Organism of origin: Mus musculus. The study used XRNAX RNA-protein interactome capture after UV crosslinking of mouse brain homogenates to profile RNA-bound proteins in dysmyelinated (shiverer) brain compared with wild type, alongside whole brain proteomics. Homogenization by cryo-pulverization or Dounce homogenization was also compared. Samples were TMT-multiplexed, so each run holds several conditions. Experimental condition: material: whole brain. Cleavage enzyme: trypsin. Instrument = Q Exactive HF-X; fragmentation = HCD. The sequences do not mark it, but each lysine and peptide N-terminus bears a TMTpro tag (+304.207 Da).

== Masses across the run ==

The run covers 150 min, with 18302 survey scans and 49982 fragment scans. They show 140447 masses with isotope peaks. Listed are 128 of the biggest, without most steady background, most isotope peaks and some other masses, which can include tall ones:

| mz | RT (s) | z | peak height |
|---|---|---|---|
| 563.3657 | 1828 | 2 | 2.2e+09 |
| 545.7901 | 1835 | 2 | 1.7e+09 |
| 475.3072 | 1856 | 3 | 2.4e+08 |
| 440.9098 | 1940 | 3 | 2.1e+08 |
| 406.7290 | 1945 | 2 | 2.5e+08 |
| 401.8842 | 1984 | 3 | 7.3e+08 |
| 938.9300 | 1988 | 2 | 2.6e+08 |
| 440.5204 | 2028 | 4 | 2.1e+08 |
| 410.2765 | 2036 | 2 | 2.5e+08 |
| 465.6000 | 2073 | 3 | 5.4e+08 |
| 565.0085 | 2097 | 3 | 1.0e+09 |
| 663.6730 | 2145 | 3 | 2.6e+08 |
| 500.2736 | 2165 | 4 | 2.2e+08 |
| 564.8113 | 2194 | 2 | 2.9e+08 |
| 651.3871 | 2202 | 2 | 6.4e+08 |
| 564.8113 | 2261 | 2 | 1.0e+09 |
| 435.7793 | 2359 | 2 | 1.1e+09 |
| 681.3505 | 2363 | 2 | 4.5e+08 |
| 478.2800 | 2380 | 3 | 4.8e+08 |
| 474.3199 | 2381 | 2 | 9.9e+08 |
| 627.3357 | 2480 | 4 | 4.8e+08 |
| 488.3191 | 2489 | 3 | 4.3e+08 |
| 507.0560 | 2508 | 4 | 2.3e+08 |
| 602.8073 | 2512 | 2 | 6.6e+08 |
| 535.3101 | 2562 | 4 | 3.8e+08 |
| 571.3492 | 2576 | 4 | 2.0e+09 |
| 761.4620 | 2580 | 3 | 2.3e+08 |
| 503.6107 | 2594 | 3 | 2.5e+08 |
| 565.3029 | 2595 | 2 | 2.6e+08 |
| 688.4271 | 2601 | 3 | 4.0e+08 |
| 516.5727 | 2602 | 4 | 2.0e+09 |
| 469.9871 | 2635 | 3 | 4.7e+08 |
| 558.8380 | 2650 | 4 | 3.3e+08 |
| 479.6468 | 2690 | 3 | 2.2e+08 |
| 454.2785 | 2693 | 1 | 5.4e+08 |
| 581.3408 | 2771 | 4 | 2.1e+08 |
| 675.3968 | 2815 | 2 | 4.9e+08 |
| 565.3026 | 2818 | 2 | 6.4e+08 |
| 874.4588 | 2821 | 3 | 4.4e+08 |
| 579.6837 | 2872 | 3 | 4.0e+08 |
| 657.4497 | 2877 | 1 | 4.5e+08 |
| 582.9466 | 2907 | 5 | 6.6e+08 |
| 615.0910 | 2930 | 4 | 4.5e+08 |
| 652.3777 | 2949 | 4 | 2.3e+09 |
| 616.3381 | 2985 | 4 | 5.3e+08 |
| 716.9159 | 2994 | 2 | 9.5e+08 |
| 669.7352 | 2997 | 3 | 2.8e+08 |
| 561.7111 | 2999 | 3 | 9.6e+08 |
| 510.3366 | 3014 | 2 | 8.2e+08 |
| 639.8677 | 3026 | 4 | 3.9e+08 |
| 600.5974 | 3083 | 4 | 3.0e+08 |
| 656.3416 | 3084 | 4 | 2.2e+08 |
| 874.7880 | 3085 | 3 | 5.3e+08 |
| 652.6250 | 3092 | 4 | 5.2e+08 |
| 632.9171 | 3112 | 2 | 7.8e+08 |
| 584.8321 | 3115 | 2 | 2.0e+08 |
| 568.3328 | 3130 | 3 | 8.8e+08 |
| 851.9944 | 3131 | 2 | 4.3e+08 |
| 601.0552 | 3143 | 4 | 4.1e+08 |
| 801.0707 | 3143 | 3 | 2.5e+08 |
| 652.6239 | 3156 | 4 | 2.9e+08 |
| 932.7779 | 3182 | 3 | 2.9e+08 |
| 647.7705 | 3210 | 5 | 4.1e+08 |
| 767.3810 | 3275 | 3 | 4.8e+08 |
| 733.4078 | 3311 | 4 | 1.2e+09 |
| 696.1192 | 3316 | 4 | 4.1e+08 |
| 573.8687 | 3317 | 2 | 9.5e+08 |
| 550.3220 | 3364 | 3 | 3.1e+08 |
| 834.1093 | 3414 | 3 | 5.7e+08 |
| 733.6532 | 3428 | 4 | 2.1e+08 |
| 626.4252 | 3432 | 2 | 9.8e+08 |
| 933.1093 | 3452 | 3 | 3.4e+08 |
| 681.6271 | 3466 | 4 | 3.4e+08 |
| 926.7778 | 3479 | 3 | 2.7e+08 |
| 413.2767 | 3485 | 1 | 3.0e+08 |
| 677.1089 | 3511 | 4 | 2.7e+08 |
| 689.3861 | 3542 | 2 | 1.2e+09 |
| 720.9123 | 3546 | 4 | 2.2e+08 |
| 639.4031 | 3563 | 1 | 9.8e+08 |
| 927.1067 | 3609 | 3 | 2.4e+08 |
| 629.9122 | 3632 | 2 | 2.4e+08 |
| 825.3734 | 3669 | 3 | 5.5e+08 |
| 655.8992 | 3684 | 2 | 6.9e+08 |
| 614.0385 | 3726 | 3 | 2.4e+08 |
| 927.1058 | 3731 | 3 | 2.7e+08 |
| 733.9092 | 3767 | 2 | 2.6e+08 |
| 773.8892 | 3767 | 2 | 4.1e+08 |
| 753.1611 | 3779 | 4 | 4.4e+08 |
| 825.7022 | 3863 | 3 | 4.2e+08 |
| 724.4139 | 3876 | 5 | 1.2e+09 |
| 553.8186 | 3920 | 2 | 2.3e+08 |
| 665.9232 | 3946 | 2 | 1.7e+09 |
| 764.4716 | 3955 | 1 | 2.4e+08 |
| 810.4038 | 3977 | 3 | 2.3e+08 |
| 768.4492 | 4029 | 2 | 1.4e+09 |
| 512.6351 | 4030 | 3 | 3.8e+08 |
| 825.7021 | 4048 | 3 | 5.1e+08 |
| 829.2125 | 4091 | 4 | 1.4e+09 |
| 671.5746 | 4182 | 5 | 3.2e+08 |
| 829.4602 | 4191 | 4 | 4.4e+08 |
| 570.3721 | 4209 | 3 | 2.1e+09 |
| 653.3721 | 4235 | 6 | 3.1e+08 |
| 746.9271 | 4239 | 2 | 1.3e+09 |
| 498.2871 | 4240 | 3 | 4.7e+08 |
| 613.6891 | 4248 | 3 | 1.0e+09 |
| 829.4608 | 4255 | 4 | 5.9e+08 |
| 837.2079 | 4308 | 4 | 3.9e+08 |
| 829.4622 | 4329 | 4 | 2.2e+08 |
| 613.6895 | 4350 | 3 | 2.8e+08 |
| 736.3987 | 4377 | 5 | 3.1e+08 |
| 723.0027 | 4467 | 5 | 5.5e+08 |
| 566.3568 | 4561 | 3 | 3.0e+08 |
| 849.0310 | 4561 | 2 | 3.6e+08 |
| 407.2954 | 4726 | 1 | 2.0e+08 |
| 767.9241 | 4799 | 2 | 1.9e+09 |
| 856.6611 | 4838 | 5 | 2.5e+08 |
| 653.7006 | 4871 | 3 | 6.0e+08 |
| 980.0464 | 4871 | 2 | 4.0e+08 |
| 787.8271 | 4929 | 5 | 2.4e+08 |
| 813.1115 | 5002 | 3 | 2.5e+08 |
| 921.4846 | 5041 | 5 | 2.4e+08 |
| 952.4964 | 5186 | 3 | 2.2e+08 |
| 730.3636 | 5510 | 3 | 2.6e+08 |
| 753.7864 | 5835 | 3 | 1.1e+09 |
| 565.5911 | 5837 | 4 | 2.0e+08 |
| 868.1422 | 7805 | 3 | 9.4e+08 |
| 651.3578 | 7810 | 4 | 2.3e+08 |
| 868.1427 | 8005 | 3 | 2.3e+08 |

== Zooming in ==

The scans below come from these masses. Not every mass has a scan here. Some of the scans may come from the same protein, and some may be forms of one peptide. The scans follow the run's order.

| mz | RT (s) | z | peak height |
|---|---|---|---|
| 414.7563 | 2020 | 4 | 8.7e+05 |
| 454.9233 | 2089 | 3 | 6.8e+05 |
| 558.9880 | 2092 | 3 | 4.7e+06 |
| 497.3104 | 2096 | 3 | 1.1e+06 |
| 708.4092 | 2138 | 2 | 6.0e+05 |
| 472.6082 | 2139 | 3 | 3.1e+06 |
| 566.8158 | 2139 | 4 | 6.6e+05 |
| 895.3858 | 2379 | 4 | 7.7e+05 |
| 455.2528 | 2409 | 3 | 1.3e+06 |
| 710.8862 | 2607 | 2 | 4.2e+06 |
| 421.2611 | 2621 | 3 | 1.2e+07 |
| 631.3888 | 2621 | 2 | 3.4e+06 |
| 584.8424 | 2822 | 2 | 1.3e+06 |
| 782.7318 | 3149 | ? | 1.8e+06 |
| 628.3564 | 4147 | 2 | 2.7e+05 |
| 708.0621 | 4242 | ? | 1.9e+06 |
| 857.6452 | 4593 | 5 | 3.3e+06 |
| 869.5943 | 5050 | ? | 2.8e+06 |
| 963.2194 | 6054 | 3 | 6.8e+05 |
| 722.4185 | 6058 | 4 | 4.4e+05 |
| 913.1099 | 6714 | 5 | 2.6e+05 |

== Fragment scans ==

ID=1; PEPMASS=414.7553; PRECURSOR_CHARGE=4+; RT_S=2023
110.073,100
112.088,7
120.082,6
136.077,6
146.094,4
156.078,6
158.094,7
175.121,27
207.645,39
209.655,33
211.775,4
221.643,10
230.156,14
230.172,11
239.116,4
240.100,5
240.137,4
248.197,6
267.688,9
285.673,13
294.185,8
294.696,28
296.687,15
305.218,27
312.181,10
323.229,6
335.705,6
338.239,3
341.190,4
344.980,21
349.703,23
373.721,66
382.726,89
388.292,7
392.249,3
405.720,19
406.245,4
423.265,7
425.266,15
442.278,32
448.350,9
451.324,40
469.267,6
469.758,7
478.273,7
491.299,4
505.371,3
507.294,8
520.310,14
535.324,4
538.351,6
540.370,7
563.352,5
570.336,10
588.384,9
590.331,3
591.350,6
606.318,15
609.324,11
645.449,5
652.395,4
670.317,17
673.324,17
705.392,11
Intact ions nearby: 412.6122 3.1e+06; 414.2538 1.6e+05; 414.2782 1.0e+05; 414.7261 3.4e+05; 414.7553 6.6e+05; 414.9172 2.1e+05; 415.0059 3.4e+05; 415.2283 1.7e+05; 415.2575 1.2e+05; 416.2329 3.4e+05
Fragment assignments: {"y1 +K": 451.32, "y2 +H": 588.38, "y2²⁺": 294.70, "y5²⁺ +SGL": 423.27, "b1 +H": 442.28, "b1²⁺": 221.64, "b2 +Q": 570.34, "b2²⁺": 285.67, "b3²⁺ +Q": 349.70, "b4²⁺ +L": 406.25, "b6²⁺ +SG": 478.27, "y7-NH3²⁺": 535.32, "b3-NH3²⁺": 341.19, "b6-H2O²⁺": 469.27, "b6-NH3²⁺": 469.76, "imm H": 110.07, "cleaved tag": 305.22}
Best hit: HQQLSGLHK - 0.99
From: RNA-binding protein 10 (Rbm10, Q99KG3)

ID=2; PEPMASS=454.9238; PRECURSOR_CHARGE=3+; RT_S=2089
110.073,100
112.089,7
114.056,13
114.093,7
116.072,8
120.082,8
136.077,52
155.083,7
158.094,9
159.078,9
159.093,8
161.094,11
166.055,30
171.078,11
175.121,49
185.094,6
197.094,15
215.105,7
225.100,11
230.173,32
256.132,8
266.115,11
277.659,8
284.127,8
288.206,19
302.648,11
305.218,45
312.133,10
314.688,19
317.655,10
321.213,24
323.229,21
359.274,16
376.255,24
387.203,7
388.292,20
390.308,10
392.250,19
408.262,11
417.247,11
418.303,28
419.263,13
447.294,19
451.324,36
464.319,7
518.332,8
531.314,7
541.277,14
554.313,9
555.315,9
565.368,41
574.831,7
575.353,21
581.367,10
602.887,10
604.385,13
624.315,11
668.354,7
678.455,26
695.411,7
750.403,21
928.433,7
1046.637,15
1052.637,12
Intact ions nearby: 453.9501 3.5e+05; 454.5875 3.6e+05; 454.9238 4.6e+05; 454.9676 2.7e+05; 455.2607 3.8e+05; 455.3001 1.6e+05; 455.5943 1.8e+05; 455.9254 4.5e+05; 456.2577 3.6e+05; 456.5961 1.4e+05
Fragment assignments: {"y1 +R": 175.12, "y2 +I": 288.21, "y3 +E": 417.25, "y4 +H": 554.31, "y4²⁺": 277.66, "y5 +N": 668.35, "b1 +L": 418.30, "b2 +Y": 581.37, "b3 +N": 695.41, "y1-NH3": 158.09, "y7-NH3": 928.43, "a1": 390.31, "imm H": 110.07, "imm R-NH3": 112.09, "imm Y": 136.08, "cleaved tag": 305.22}
Best hit: LYNNHEIR - 0.99
From: Heterogeneous nuclear ribonucleoprotein Q (Syncrip, Q7TMK9)

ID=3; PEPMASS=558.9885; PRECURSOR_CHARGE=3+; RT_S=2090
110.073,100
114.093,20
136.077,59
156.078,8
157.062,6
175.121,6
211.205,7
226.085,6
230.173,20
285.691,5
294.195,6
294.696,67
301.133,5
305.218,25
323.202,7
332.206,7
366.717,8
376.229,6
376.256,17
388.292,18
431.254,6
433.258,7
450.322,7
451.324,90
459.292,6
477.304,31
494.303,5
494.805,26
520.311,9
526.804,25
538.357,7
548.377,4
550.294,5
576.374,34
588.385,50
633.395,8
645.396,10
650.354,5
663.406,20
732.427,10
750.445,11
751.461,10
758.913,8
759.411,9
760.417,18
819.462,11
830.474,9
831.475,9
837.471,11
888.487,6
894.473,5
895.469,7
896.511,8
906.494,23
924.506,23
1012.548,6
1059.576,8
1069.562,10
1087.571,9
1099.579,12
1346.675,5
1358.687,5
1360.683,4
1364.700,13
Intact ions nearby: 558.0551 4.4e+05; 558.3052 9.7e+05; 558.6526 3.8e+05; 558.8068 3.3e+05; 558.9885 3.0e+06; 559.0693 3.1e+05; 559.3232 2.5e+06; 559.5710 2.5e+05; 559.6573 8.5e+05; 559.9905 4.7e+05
Fragment assignments: {"y1 +K": 451.32, "y2 +H": 588.39, "y2²⁺": 294.70, "y3²⁺ +Y": 376.23, "y6 +SSS": 1012.55, "y7 +S": 1099.58, "y7²⁺": 550.29, "y9²⁺ +TV": 650.35, "b1 +A": 376.26, "b2 +T": 477.30, "b3 +V": 576.37, "b4 +S": 663.41, "b5 +S": 750.45, "b6 +S": 837.47, "b7 +S": 924.51, "b8 +Y": 1087.57, "b2-H2O": 459.29, "b4-H2O": 645.40, "b5-H2O": 732.43, "b6-H2O": 819.46, "b7-H2O": 906.49, "b8-H2O": 1069.56, "a3": 548.38, "a7": 896.51, "a8": 1059.58, "internal YH": 301.13, "imm H": 110.07, "imm Y": 136.08, "cleaved tag": 305.22}
Best hit: ATVSSSSYHK - 0.99
From: NK-tumor recognition protein (Nktr, P30415)

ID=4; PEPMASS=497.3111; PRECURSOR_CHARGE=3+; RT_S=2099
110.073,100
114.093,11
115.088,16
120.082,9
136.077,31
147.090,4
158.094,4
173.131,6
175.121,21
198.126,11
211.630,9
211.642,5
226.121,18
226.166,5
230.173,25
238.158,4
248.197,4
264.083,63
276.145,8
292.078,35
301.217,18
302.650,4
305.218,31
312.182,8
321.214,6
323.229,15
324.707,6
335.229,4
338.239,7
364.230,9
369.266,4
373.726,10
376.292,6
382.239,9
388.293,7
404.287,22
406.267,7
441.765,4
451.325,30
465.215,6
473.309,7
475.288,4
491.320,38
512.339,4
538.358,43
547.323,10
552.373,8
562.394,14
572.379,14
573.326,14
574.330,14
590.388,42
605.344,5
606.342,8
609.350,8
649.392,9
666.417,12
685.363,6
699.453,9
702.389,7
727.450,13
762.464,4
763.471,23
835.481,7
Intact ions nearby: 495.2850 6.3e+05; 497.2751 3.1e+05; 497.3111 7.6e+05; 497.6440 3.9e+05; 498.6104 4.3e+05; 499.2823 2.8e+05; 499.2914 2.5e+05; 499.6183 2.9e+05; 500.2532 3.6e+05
Fragment assignments: {"y1 +K": 451.33, "y1²⁺": 226.17, "y2 +S": 538.36, "y3 +Q": 666.42, "y4 +P": 763.47, "y4²⁺": 382.24, "b1 +V": 404.29, "b2 +S": 491.32, "b3 +V": 590.39, "b4 +H": 727.45, "b4²⁺": 364.23, "y3-NH3": 649.39, "y3-H2O²⁺": 324.71, "y4-NH3²⁺": 373.73, "y5-H2O²⁺": 441.77, "b2-H2O": 473.31, "b3-H2O": 572.38, "a1": 376.29, "a3": 562.39, "a4": 699.45, "internal PQ-CO": 198.13, "internal PQ": 226.12, "imm H": 110.07, "cleaved tag": 305.22}
Best hit: VSVHPQSK - 0.99
From: Microfibrillar-associated protein 3-like (Mfap3l, Q9D3X9)

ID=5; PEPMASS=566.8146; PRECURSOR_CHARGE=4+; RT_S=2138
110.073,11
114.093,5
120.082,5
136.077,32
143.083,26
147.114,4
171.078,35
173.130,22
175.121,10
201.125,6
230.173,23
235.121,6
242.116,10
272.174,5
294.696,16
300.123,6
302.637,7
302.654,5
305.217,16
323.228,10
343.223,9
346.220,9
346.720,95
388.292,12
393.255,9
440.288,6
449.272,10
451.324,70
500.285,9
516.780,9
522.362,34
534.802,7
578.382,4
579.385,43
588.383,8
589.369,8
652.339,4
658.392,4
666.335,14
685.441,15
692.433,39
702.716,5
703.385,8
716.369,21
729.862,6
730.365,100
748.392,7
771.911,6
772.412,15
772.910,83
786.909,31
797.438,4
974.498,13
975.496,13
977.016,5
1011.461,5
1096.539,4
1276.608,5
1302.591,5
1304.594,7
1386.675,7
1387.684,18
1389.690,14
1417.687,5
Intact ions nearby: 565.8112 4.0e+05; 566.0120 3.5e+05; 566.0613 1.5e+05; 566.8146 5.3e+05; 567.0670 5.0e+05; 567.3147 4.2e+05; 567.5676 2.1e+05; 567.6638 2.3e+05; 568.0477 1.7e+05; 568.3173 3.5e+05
Fragment assignments: {"y1 +K": 451.32, "y2 +A": 522.36, "y3 +G": 579.39, "y4 +P(ox)": 692.43, "y4²⁺": 346.72, "b2 +GS": 449.27, "b5 +P(ox)GE": 748.39, "b8²⁺ +AGR": 516.78, "b11²⁺ +P(ox)GE": 666.34, "b13²⁺ +AG": 730.37, "b14²⁺ +L": 786.91, "internal P(ox)G-CO": 143.08, "internal P(ox)G": 171.08, "internal P(ox)GA": 242.12, "internal P(ox)GE": 300.12, "cleaved tag": 305.22}
Best hit: GSP(ox)GEAGRP(ox)GEAGLP(ox)GAK - 0.70
From: Collagen alpha-1(I) chain (Col1a1, P11087), if the peptide is right

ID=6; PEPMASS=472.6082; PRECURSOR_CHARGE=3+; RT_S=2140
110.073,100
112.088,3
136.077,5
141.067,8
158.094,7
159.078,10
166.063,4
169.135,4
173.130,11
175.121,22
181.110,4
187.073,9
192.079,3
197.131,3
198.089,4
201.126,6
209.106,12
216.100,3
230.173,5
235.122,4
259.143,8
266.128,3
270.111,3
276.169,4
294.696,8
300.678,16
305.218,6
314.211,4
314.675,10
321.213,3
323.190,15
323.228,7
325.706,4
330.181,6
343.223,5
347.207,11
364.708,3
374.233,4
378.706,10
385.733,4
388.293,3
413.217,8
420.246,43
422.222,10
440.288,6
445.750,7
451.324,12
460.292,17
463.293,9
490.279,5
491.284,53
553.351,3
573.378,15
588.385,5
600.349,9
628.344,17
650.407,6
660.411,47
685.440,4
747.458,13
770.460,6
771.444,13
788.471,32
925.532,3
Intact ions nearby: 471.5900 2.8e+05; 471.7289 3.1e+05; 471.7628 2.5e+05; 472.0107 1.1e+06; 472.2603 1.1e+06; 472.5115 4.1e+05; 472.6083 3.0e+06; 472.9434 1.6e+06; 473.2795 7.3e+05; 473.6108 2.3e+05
Fragment assignments: {"y1 +R": 175.12, "y2 +T": 276.17, "y3 +A": 347.21, "y4 +L": 460.29, "y5 +L": 573.38, "y6 +S": 660.41, "y7 +Q": 788.47, "y8 +H": 925.53, "b1 +D": 420.25, "b2 +A": 491.28, "b3 +H": 628.34, "b3²⁺": 314.68, "b4²⁺ +Q": 378.71, "b5²⁺ +S": 422.22, "y1-NH3": 158.09, "y2-NH3": 259.14, "y3-NH3": 330.18, "y7-H2O": 770.46, "y7-NH3": 771.44, "y7-H2O²⁺": 385.73, "y9-NH3²⁺": 490.28, "b5-H2O²⁺": 413.22, "a2": 463.29, "a3": 600.35, "internal SL-CO": 173.13, "internal AH-CO": 181.11, "internal QS-H2O": 198.09, "internal SL": 201.13, "internal AH": 209.11, "internal QS": 216.10, "internal HQ": 266.13, "internal SLL": 314.21, "imm H": 110.07, "imm R-NH3": 112.09, "cleaved tag": 305.22}
Best hit: DAHQSLLATR - 0.99
From: Pyruvate carboxylase, mitochondrial (Pc, Q05920)

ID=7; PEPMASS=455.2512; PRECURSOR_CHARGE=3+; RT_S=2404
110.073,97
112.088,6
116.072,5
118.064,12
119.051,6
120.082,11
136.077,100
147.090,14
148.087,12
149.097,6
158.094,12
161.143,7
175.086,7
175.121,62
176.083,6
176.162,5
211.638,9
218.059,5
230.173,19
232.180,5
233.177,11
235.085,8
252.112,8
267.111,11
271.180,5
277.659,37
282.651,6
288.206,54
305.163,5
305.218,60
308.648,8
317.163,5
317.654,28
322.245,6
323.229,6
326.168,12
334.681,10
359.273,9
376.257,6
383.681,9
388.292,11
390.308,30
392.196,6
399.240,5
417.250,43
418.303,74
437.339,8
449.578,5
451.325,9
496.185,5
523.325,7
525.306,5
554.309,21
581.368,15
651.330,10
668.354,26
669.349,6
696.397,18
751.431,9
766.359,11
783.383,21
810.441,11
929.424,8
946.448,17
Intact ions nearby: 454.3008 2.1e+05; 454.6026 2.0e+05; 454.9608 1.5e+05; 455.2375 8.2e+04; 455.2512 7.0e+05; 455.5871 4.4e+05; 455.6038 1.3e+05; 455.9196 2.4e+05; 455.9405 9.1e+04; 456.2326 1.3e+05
Compared with scan 2, this peptide measures about 0.98 Da heavier. Recurring here: that scan's b1, b2, y1, y2, y3, y4, y4²⁺ and y5. Shifted by that mass: that scan's b3 to 696.40.
Fragment assignments: {"y1 +R": 175.12, "y2 +I": 288.21, "y3 +E": 417.25, "y4 +H": 554.31, "y4²⁺": 277.66, "y5 +N": 668.35, "y5²⁺": 334.68, "y6 +N(deam)": 783.38, "y6²⁺": 392.20, "y7 +Y": 946.45, "b1 +L": 418.30, "b2 +Y": 581.37, "b3 +N(deam)": 696.40, "b4 +N": 810.44, "y1-NH3": 158.09, "y2-NH3": 271.18, "y3-H2O": 399.24, "y5-NH3": 651.33, "y5-NH3²⁺": 326.17, "y6-NH3": 766.36, "y6-NH3²⁺": 383.68, "y7-NH3": 929.42, "a1": 390.31, "prec-NH3³⁺": 449.58, "internal NH": 252.11, "internal HE": 267.11, "internal N(deam)NHE": 496.19, "imm H": 110.07, "imm R-NH3": 112.09, "imm Y": 136.08, "cleaved tag": 305.22}
Best hit: LYN(deam)NHEIR - 0.99
From: Heterogeneous nuclear ribonucleoprotein Q (Syncrip, Q7TMK9)

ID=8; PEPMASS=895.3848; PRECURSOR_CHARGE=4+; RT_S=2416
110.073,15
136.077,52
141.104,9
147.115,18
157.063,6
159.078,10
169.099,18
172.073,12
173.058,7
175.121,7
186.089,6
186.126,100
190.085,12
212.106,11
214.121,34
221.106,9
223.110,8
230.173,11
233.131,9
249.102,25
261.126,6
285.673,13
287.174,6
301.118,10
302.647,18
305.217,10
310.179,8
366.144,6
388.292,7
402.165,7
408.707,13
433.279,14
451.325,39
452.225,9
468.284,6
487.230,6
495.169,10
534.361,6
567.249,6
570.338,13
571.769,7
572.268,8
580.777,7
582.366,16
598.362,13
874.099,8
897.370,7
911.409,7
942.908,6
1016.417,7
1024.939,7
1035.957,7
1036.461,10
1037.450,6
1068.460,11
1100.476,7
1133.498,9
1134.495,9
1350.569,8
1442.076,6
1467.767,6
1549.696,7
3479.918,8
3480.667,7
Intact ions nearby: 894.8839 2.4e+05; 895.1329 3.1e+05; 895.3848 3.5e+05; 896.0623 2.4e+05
Fragment assignments: nothing assigned
Best hit: unidentified

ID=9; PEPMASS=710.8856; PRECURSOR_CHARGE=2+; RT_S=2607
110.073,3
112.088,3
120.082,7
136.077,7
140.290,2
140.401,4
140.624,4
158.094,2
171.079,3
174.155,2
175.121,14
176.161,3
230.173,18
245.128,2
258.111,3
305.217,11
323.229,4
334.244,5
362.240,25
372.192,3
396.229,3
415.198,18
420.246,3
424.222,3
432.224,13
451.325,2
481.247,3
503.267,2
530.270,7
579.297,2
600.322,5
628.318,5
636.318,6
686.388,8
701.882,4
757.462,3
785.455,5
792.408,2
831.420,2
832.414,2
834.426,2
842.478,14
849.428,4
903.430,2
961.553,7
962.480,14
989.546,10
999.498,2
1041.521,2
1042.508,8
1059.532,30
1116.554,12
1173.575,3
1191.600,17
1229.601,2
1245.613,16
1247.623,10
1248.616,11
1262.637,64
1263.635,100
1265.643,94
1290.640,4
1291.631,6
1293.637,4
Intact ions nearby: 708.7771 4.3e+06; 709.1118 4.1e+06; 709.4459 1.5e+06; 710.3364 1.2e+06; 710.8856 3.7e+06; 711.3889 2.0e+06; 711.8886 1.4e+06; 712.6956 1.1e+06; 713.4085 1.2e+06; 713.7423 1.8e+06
Fragment assignments: {"y1 +R": 175.12, "y4 +P(ox)GS": 432.22, "y5 +F": 579.30, "y6 +G": 636.32, "y8 +GV": 792.41, "y9 +G": 849.43, "y10 +P(ox)": 962.48, "y11 +P": 1059.53, "y11²⁺": 530.27, "b1 +G": 362.24, "b5": 686.39, "b6 +V": 785.46, "b7 +G": 842.48, "b8 +F": 989.55, "y1-NH3": 158.09, "y2-NH3": 245.13, "y4-NH3": 415.20, "y9-H2O": 831.42, "y11-H2O": 1041.52, "y11-NH3": 1042.51, "a1": 334.24, "a6": 757.46, "a8": 961.55, "prec-H2O²⁺": 701.88, "internal P(ox)GS": 258.11, "internal PP(ox)GGV": 424.22, "internal PP(ox)GGVG": 481.25, "imm R-NH3": 112.09, "imm F": 120.08, "cleaved tag": 305.22}
Best hit: GPP(ox)GGVGFP(ox)GSR - 0.75
From: Collagen alpha-1(IV) chain (Col4a1, P02463), if the peptide is right

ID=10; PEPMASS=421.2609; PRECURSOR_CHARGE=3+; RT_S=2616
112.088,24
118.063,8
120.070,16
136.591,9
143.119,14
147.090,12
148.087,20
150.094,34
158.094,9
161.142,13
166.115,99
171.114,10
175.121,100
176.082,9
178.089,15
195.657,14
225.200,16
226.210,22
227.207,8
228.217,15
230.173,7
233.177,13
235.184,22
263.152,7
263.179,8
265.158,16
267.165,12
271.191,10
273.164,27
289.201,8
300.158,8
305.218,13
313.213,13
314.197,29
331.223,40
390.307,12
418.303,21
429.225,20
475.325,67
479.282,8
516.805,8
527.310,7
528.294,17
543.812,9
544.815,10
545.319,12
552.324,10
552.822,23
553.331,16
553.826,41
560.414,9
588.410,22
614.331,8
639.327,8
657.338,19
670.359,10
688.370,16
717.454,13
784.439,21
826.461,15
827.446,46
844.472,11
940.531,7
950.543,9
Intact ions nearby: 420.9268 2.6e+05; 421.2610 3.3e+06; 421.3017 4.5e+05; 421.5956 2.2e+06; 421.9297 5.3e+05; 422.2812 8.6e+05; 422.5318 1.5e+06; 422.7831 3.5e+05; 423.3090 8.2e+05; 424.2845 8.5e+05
Fragment assignments: {"y1 +R": 175.12, "y2 +R": 331.22, "y2²⁺": 166.12, "y4 +VD": 545.32, "y4²⁺": 273.16, "y7 +GLE": 844.47, "b1 +I": 418.30, "b2 +G": 475.33, "b3 +L": 588.41, "b4 +E": 717.45, "y1-NH3": 158.09, "y2-H2O": 313.21, "y2-NH3": 314.20, "y3-NH3": 429.23, "y4-H2O": 527.31, "y4-NH3": 528.29, "y5-NH3": 657.34, "y7-H2O": 826.46, "y7-NH3": 827.45, "a1": 390.31, "a3": 560.41, "internal GL-CO": 143.12, "internal GL": 171.11, "internal GLE": 300.16, "imm R-NH3": 112.09, "cleaved tag": 305.22}
Best hit: IGLEVDRR - 0.99
From: YTH domain-containing protein 1 (Ythdc1, E9Q5K9)

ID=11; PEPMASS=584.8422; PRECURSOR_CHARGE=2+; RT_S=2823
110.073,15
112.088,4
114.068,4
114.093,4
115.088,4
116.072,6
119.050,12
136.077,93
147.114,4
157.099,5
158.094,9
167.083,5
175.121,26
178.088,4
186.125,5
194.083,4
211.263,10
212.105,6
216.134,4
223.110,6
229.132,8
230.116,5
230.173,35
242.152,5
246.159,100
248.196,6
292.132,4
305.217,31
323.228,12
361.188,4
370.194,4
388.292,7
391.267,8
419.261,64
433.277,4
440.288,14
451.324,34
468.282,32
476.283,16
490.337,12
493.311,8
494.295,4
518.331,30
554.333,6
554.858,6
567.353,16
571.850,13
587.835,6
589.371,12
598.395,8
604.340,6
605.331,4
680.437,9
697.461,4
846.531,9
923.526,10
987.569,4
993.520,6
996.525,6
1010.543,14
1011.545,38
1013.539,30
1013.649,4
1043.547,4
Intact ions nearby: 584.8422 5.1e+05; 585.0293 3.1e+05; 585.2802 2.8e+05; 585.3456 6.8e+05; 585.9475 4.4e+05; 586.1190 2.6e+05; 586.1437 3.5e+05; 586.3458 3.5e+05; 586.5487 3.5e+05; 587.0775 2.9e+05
Fragment assignments: {"y1 +R": 175.12, "y2 +A": 246.16, "y3 +D": 361.19, "b1 +Y": 468.28, "b2 +V": 567.35, "b3 +L": 680.44, "b5 +QD": 923.53, "y1-NH3": 158.09, "y2-NH3": 229.13, "a1": 440.29, "imm R-NH3": 112.09, "imm Y": 136.08, "cleaved tag": 305.22}
Best hit: YVLQDAR - 0.98
From: YTH domain-containing protein 1 (Ythdc1, E9Q5K9)

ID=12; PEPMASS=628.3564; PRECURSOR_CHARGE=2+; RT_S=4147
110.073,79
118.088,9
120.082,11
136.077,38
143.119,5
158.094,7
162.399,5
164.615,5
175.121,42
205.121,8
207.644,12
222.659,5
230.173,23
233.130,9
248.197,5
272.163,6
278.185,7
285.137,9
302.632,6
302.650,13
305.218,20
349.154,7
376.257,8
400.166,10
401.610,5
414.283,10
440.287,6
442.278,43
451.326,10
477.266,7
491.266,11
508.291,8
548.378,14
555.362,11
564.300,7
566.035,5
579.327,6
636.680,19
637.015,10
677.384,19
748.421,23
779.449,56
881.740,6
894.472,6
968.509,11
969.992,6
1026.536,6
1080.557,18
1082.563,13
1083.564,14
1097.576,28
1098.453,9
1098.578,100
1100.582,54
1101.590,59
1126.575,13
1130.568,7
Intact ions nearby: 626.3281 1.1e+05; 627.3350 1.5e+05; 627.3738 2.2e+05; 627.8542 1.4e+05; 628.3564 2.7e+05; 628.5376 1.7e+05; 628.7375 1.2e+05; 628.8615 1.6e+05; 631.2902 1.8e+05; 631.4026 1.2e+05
Fragment assignments: {"y1 +R": 175.12, "y4 +YGL": 508.29, "y5 +A": 579.33, "y7 +SL": 779.45, "y8 +D": 894.47, "b2 +GD": 477.27, "b3 +S": 564.30, "b4 +L": 677.38, "b5 +A": 748.42, "b7 +YG": 968.51, "y1-NH3": 158.09, "y4-NH3": 491.27, "internal SLA": 272.16, "imm Y": 136.08, "cleaved tag": 305.22}
Best hit: GDSLAYGLR - 0.99
From: Osteopontin (Spp1, P10923)

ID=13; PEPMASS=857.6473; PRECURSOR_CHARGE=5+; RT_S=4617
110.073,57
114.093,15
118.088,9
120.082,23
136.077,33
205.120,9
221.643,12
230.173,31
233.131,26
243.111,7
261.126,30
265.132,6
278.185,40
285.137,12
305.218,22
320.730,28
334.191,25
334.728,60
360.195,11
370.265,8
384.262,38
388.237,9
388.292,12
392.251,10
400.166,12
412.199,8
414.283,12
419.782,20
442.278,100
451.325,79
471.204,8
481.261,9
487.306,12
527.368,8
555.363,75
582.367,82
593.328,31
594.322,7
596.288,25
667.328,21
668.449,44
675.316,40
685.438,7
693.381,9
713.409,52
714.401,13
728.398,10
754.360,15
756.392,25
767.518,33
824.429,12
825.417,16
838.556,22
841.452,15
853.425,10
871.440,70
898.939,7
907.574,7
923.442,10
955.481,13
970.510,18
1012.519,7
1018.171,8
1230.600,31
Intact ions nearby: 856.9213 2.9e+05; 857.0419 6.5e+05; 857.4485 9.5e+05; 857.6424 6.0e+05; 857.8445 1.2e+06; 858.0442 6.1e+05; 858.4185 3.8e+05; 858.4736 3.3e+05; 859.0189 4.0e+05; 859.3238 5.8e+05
Fragment assignments: nothing assigned
Best hit: no confident match

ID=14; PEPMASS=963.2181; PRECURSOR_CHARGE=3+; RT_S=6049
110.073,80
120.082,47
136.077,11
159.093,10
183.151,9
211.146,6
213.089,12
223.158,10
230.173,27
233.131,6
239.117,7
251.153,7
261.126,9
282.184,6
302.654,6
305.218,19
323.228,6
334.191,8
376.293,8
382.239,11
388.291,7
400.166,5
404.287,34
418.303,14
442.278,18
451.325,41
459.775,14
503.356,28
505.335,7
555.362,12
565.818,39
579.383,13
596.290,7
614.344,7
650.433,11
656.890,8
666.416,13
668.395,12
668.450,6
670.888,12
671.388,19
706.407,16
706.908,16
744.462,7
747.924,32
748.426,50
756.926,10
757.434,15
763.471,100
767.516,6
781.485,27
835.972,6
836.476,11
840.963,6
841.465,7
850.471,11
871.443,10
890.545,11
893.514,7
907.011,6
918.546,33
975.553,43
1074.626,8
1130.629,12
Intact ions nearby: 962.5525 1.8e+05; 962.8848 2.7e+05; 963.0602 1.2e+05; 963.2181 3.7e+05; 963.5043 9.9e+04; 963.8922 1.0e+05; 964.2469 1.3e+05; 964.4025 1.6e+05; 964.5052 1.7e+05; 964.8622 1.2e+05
Fragment assignments: {"y1 +K": 451.33, "y2 +Q": 579.38, "y3 +S": 666.42, "y4 +P": 763.47, "y4²⁺": 382.24, "y6 +PD": 975.55, "y7 +V": 1074.63, "b1 +L": 418.30, "b3 +YS": 668.40, "b4 +L": 781.49, "b5 +H": 918.55, "b5²⁺": 459.78, "b7 +PD": 1130.63, "b7²⁺": 565.82, "b8²⁺ +P": 614.34, "b9²⁺ +I": 670.89, "b10²⁺ +A": 706.41, "b11²⁺ +T": 756.93, "b11-H2O²⁺": 747.92, "b12-H2O²⁺": 840.96, "a5": 890.55, "internal PI-CO": 183.15, "internal PI": 211.15, "internal PD": 213.09, "internal LH-CO": 223.16, "internal LH": 251.15, "internal PIA": 282.18, "imm H": 110.07, "imm Y": 136.08, "imm W": 159.09, "cleaved tag": 305.22, "b9²⁺ M+1": 671.39, "b10²⁺ M+1": 706.91, "b11-H2O²⁺ M+1": 748.43, "b11²⁺ M+1": 757.43, "b12-H2O²⁺ M+1": 841.47}
Best hit: LYSLHPDPIATWLVPDPSQK at M+2 - 0.99
From: Osteopontin (Spp1, P10923)

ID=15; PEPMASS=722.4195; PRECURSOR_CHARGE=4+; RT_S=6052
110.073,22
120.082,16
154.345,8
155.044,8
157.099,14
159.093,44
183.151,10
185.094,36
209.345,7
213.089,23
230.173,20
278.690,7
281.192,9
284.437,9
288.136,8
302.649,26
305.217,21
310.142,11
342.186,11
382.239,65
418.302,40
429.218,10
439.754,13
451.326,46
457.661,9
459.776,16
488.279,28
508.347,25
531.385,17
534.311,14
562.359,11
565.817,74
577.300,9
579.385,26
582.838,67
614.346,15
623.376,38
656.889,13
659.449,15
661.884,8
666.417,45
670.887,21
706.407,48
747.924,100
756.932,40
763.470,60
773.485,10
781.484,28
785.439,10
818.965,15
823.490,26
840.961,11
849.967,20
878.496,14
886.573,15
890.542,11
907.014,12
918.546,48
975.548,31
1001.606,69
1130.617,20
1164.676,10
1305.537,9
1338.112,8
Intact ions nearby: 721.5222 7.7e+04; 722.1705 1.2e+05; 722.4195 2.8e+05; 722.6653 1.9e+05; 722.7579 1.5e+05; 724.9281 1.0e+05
Fragment assignments: {"y1 +K": 451.33, "y2 +Q": 579.39, "y3 +S": 666.42, "y4 +P": 763.47, "y4²⁺": 382.24, "y5 +D": 878.50, "y5²⁺": 439.75, "y6 +P": 975.55, "y6²⁺": 488.28, "b1 +L": 418.30, "b4 +YSL": 781.48, "b5 +H": 918.55, "b5²⁺": 459.78, "b7 +PD": 1130.62, "b7²⁺": 565.82, "b8²⁺ +P": 614.35, "b9²⁺ +I": 670.89, "b10²⁺ +A": 706.41, "b11²⁺ +T": 756.93, "b12²⁺ +W": 849.97, "y2-NH3": 562.36, "b9-H2O²⁺": 661.88, "b11-H2O²⁺": 747.92, "b12-H2O²⁺": 840.96, "internal PS-CO": 157.10, "internal PS": 185.09, "internal PD": 213.09, "internal TW": 288.14, "internal PDP": 310.14, "imm H": 110.07, "imm W": 159.09, "cleaved tag": 305.22}
Best hit: LYSLHPDPIATWLVPDPSQK at M+1 - 0.99
From: Osteopontin (Spp1, P10923)

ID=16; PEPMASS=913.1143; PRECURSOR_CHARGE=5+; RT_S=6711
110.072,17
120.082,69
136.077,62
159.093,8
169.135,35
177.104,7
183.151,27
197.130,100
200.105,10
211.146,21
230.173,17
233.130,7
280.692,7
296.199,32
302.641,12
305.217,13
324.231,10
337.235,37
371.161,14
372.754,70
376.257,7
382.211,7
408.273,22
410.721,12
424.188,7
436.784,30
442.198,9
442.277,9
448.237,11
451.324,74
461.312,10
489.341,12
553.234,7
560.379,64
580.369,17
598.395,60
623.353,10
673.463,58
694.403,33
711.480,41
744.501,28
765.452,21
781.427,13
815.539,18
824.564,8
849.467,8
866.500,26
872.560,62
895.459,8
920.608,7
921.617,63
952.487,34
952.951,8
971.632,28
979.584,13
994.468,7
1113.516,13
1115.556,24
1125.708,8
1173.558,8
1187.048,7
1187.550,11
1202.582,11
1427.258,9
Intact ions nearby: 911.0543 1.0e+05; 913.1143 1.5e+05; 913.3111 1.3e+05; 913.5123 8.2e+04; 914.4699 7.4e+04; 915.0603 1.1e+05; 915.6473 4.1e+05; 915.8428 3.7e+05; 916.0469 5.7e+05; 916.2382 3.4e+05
Fragment assignments: {"y1 +K": 451.32, "y2 +F": 598.40, "y3 +I": 711.48, "y4 +I": 824.56, "y5 +P": 921.62, "y5²⁺": 461.31, "y7 +GF": 1125.71, "b1 +A": 376.26, "b2 +I": 489.34, "b3 +A": 560.38, "b4 +I": 673.46, "b5 +A": 744.50, "b6 +A": 815.54, "b7 +G": 872.56, "b8 +V": 971.63, "internal VP-CO": 169.14, "internal PI-CO": 183.15, "internal VP": 197.13, "internal AAG": 200.11, "internal PI": 211.15, "internal VPV": 296.20, "internal PII": 324.23, "internal PGTD": 371.16, "imm H": 110.07, "imm F": 120.08, "imm Y": 136.08, "cleaved tag": 305.22}
Best hit: AIAIAAGVPVVPGTDSPISSLHEAHEFSNTYGFPIIFK - 0.90
From: a variant or close relative of Pyruvate carboxylase, mitochondrial (Pc, Q05920)

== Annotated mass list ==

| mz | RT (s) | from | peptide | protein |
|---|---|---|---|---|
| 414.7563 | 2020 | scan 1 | HQQLSGLHK | Rbm10 |
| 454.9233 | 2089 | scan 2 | LYNNHEIR | Syncrip |
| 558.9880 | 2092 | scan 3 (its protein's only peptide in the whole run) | ATVSSSSYHK | Nktr (rests on one peptide) |
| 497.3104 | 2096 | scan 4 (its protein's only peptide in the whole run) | VSVHPQSK | Mfap3l (rests on one peptide) |
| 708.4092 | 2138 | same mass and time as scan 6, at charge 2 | DAHQSLLATR | Pc |
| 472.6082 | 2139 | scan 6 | DAHQSLLATR | Pc |
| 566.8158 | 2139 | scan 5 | GSP(ox)GEAGRP(ox)GEAGLP(ox)GAK (uncertain) | Col1a1, if the peptide is right |
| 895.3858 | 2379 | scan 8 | unassigned | - |
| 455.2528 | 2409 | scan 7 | LYN(deam)NHEIR | Syncrip |
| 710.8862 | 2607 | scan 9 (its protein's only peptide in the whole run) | GPP(ox)GGVGFP(ox)GSR (uncertain) | Col4a1, if the peptide is right (rests on one peptide) |
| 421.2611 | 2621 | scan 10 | IGLEVDRR | Ythdc1 |
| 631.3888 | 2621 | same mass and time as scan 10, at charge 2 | IGLEVDRR | Ythdc1 |
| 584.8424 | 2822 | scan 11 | YVLQDAR | Ythdc1 |
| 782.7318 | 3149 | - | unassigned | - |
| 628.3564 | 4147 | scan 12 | GDSLAYGLR | Spp1 |
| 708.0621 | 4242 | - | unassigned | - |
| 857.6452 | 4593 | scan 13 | unassigned | - |
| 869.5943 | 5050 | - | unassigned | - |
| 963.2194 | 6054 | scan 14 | LYSLHPDPIATWLVPDPSQK at M+2 | Spp1 |
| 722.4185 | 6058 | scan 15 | LYSLHPDPIATWLVPDPSQK at M+1 | Spp1 |
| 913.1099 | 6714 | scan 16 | AIAIAAGVPVVPGTDSPISSLHEAHEFSNTYGFPIIFK | a variant or close relative of Pc |

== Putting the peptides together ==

- Scans 6 and 16: 2 peptides of Pyruvate carboxylase, mitochondrial (Pc, Q05920) or of its close relatives.
- Scans 10 and 11: 2 peptides of YTH domain-containing protein 1 (Ythdc1, E9Q5K9). These scans cover residues 155-162 and 351-357 of its 736 residues.
- Scans 12, 14 and 15: 2 peptides of Osteopontin (Spp1, P10923). These scans cover residues 31-50 and 145-153 of its 294 residues.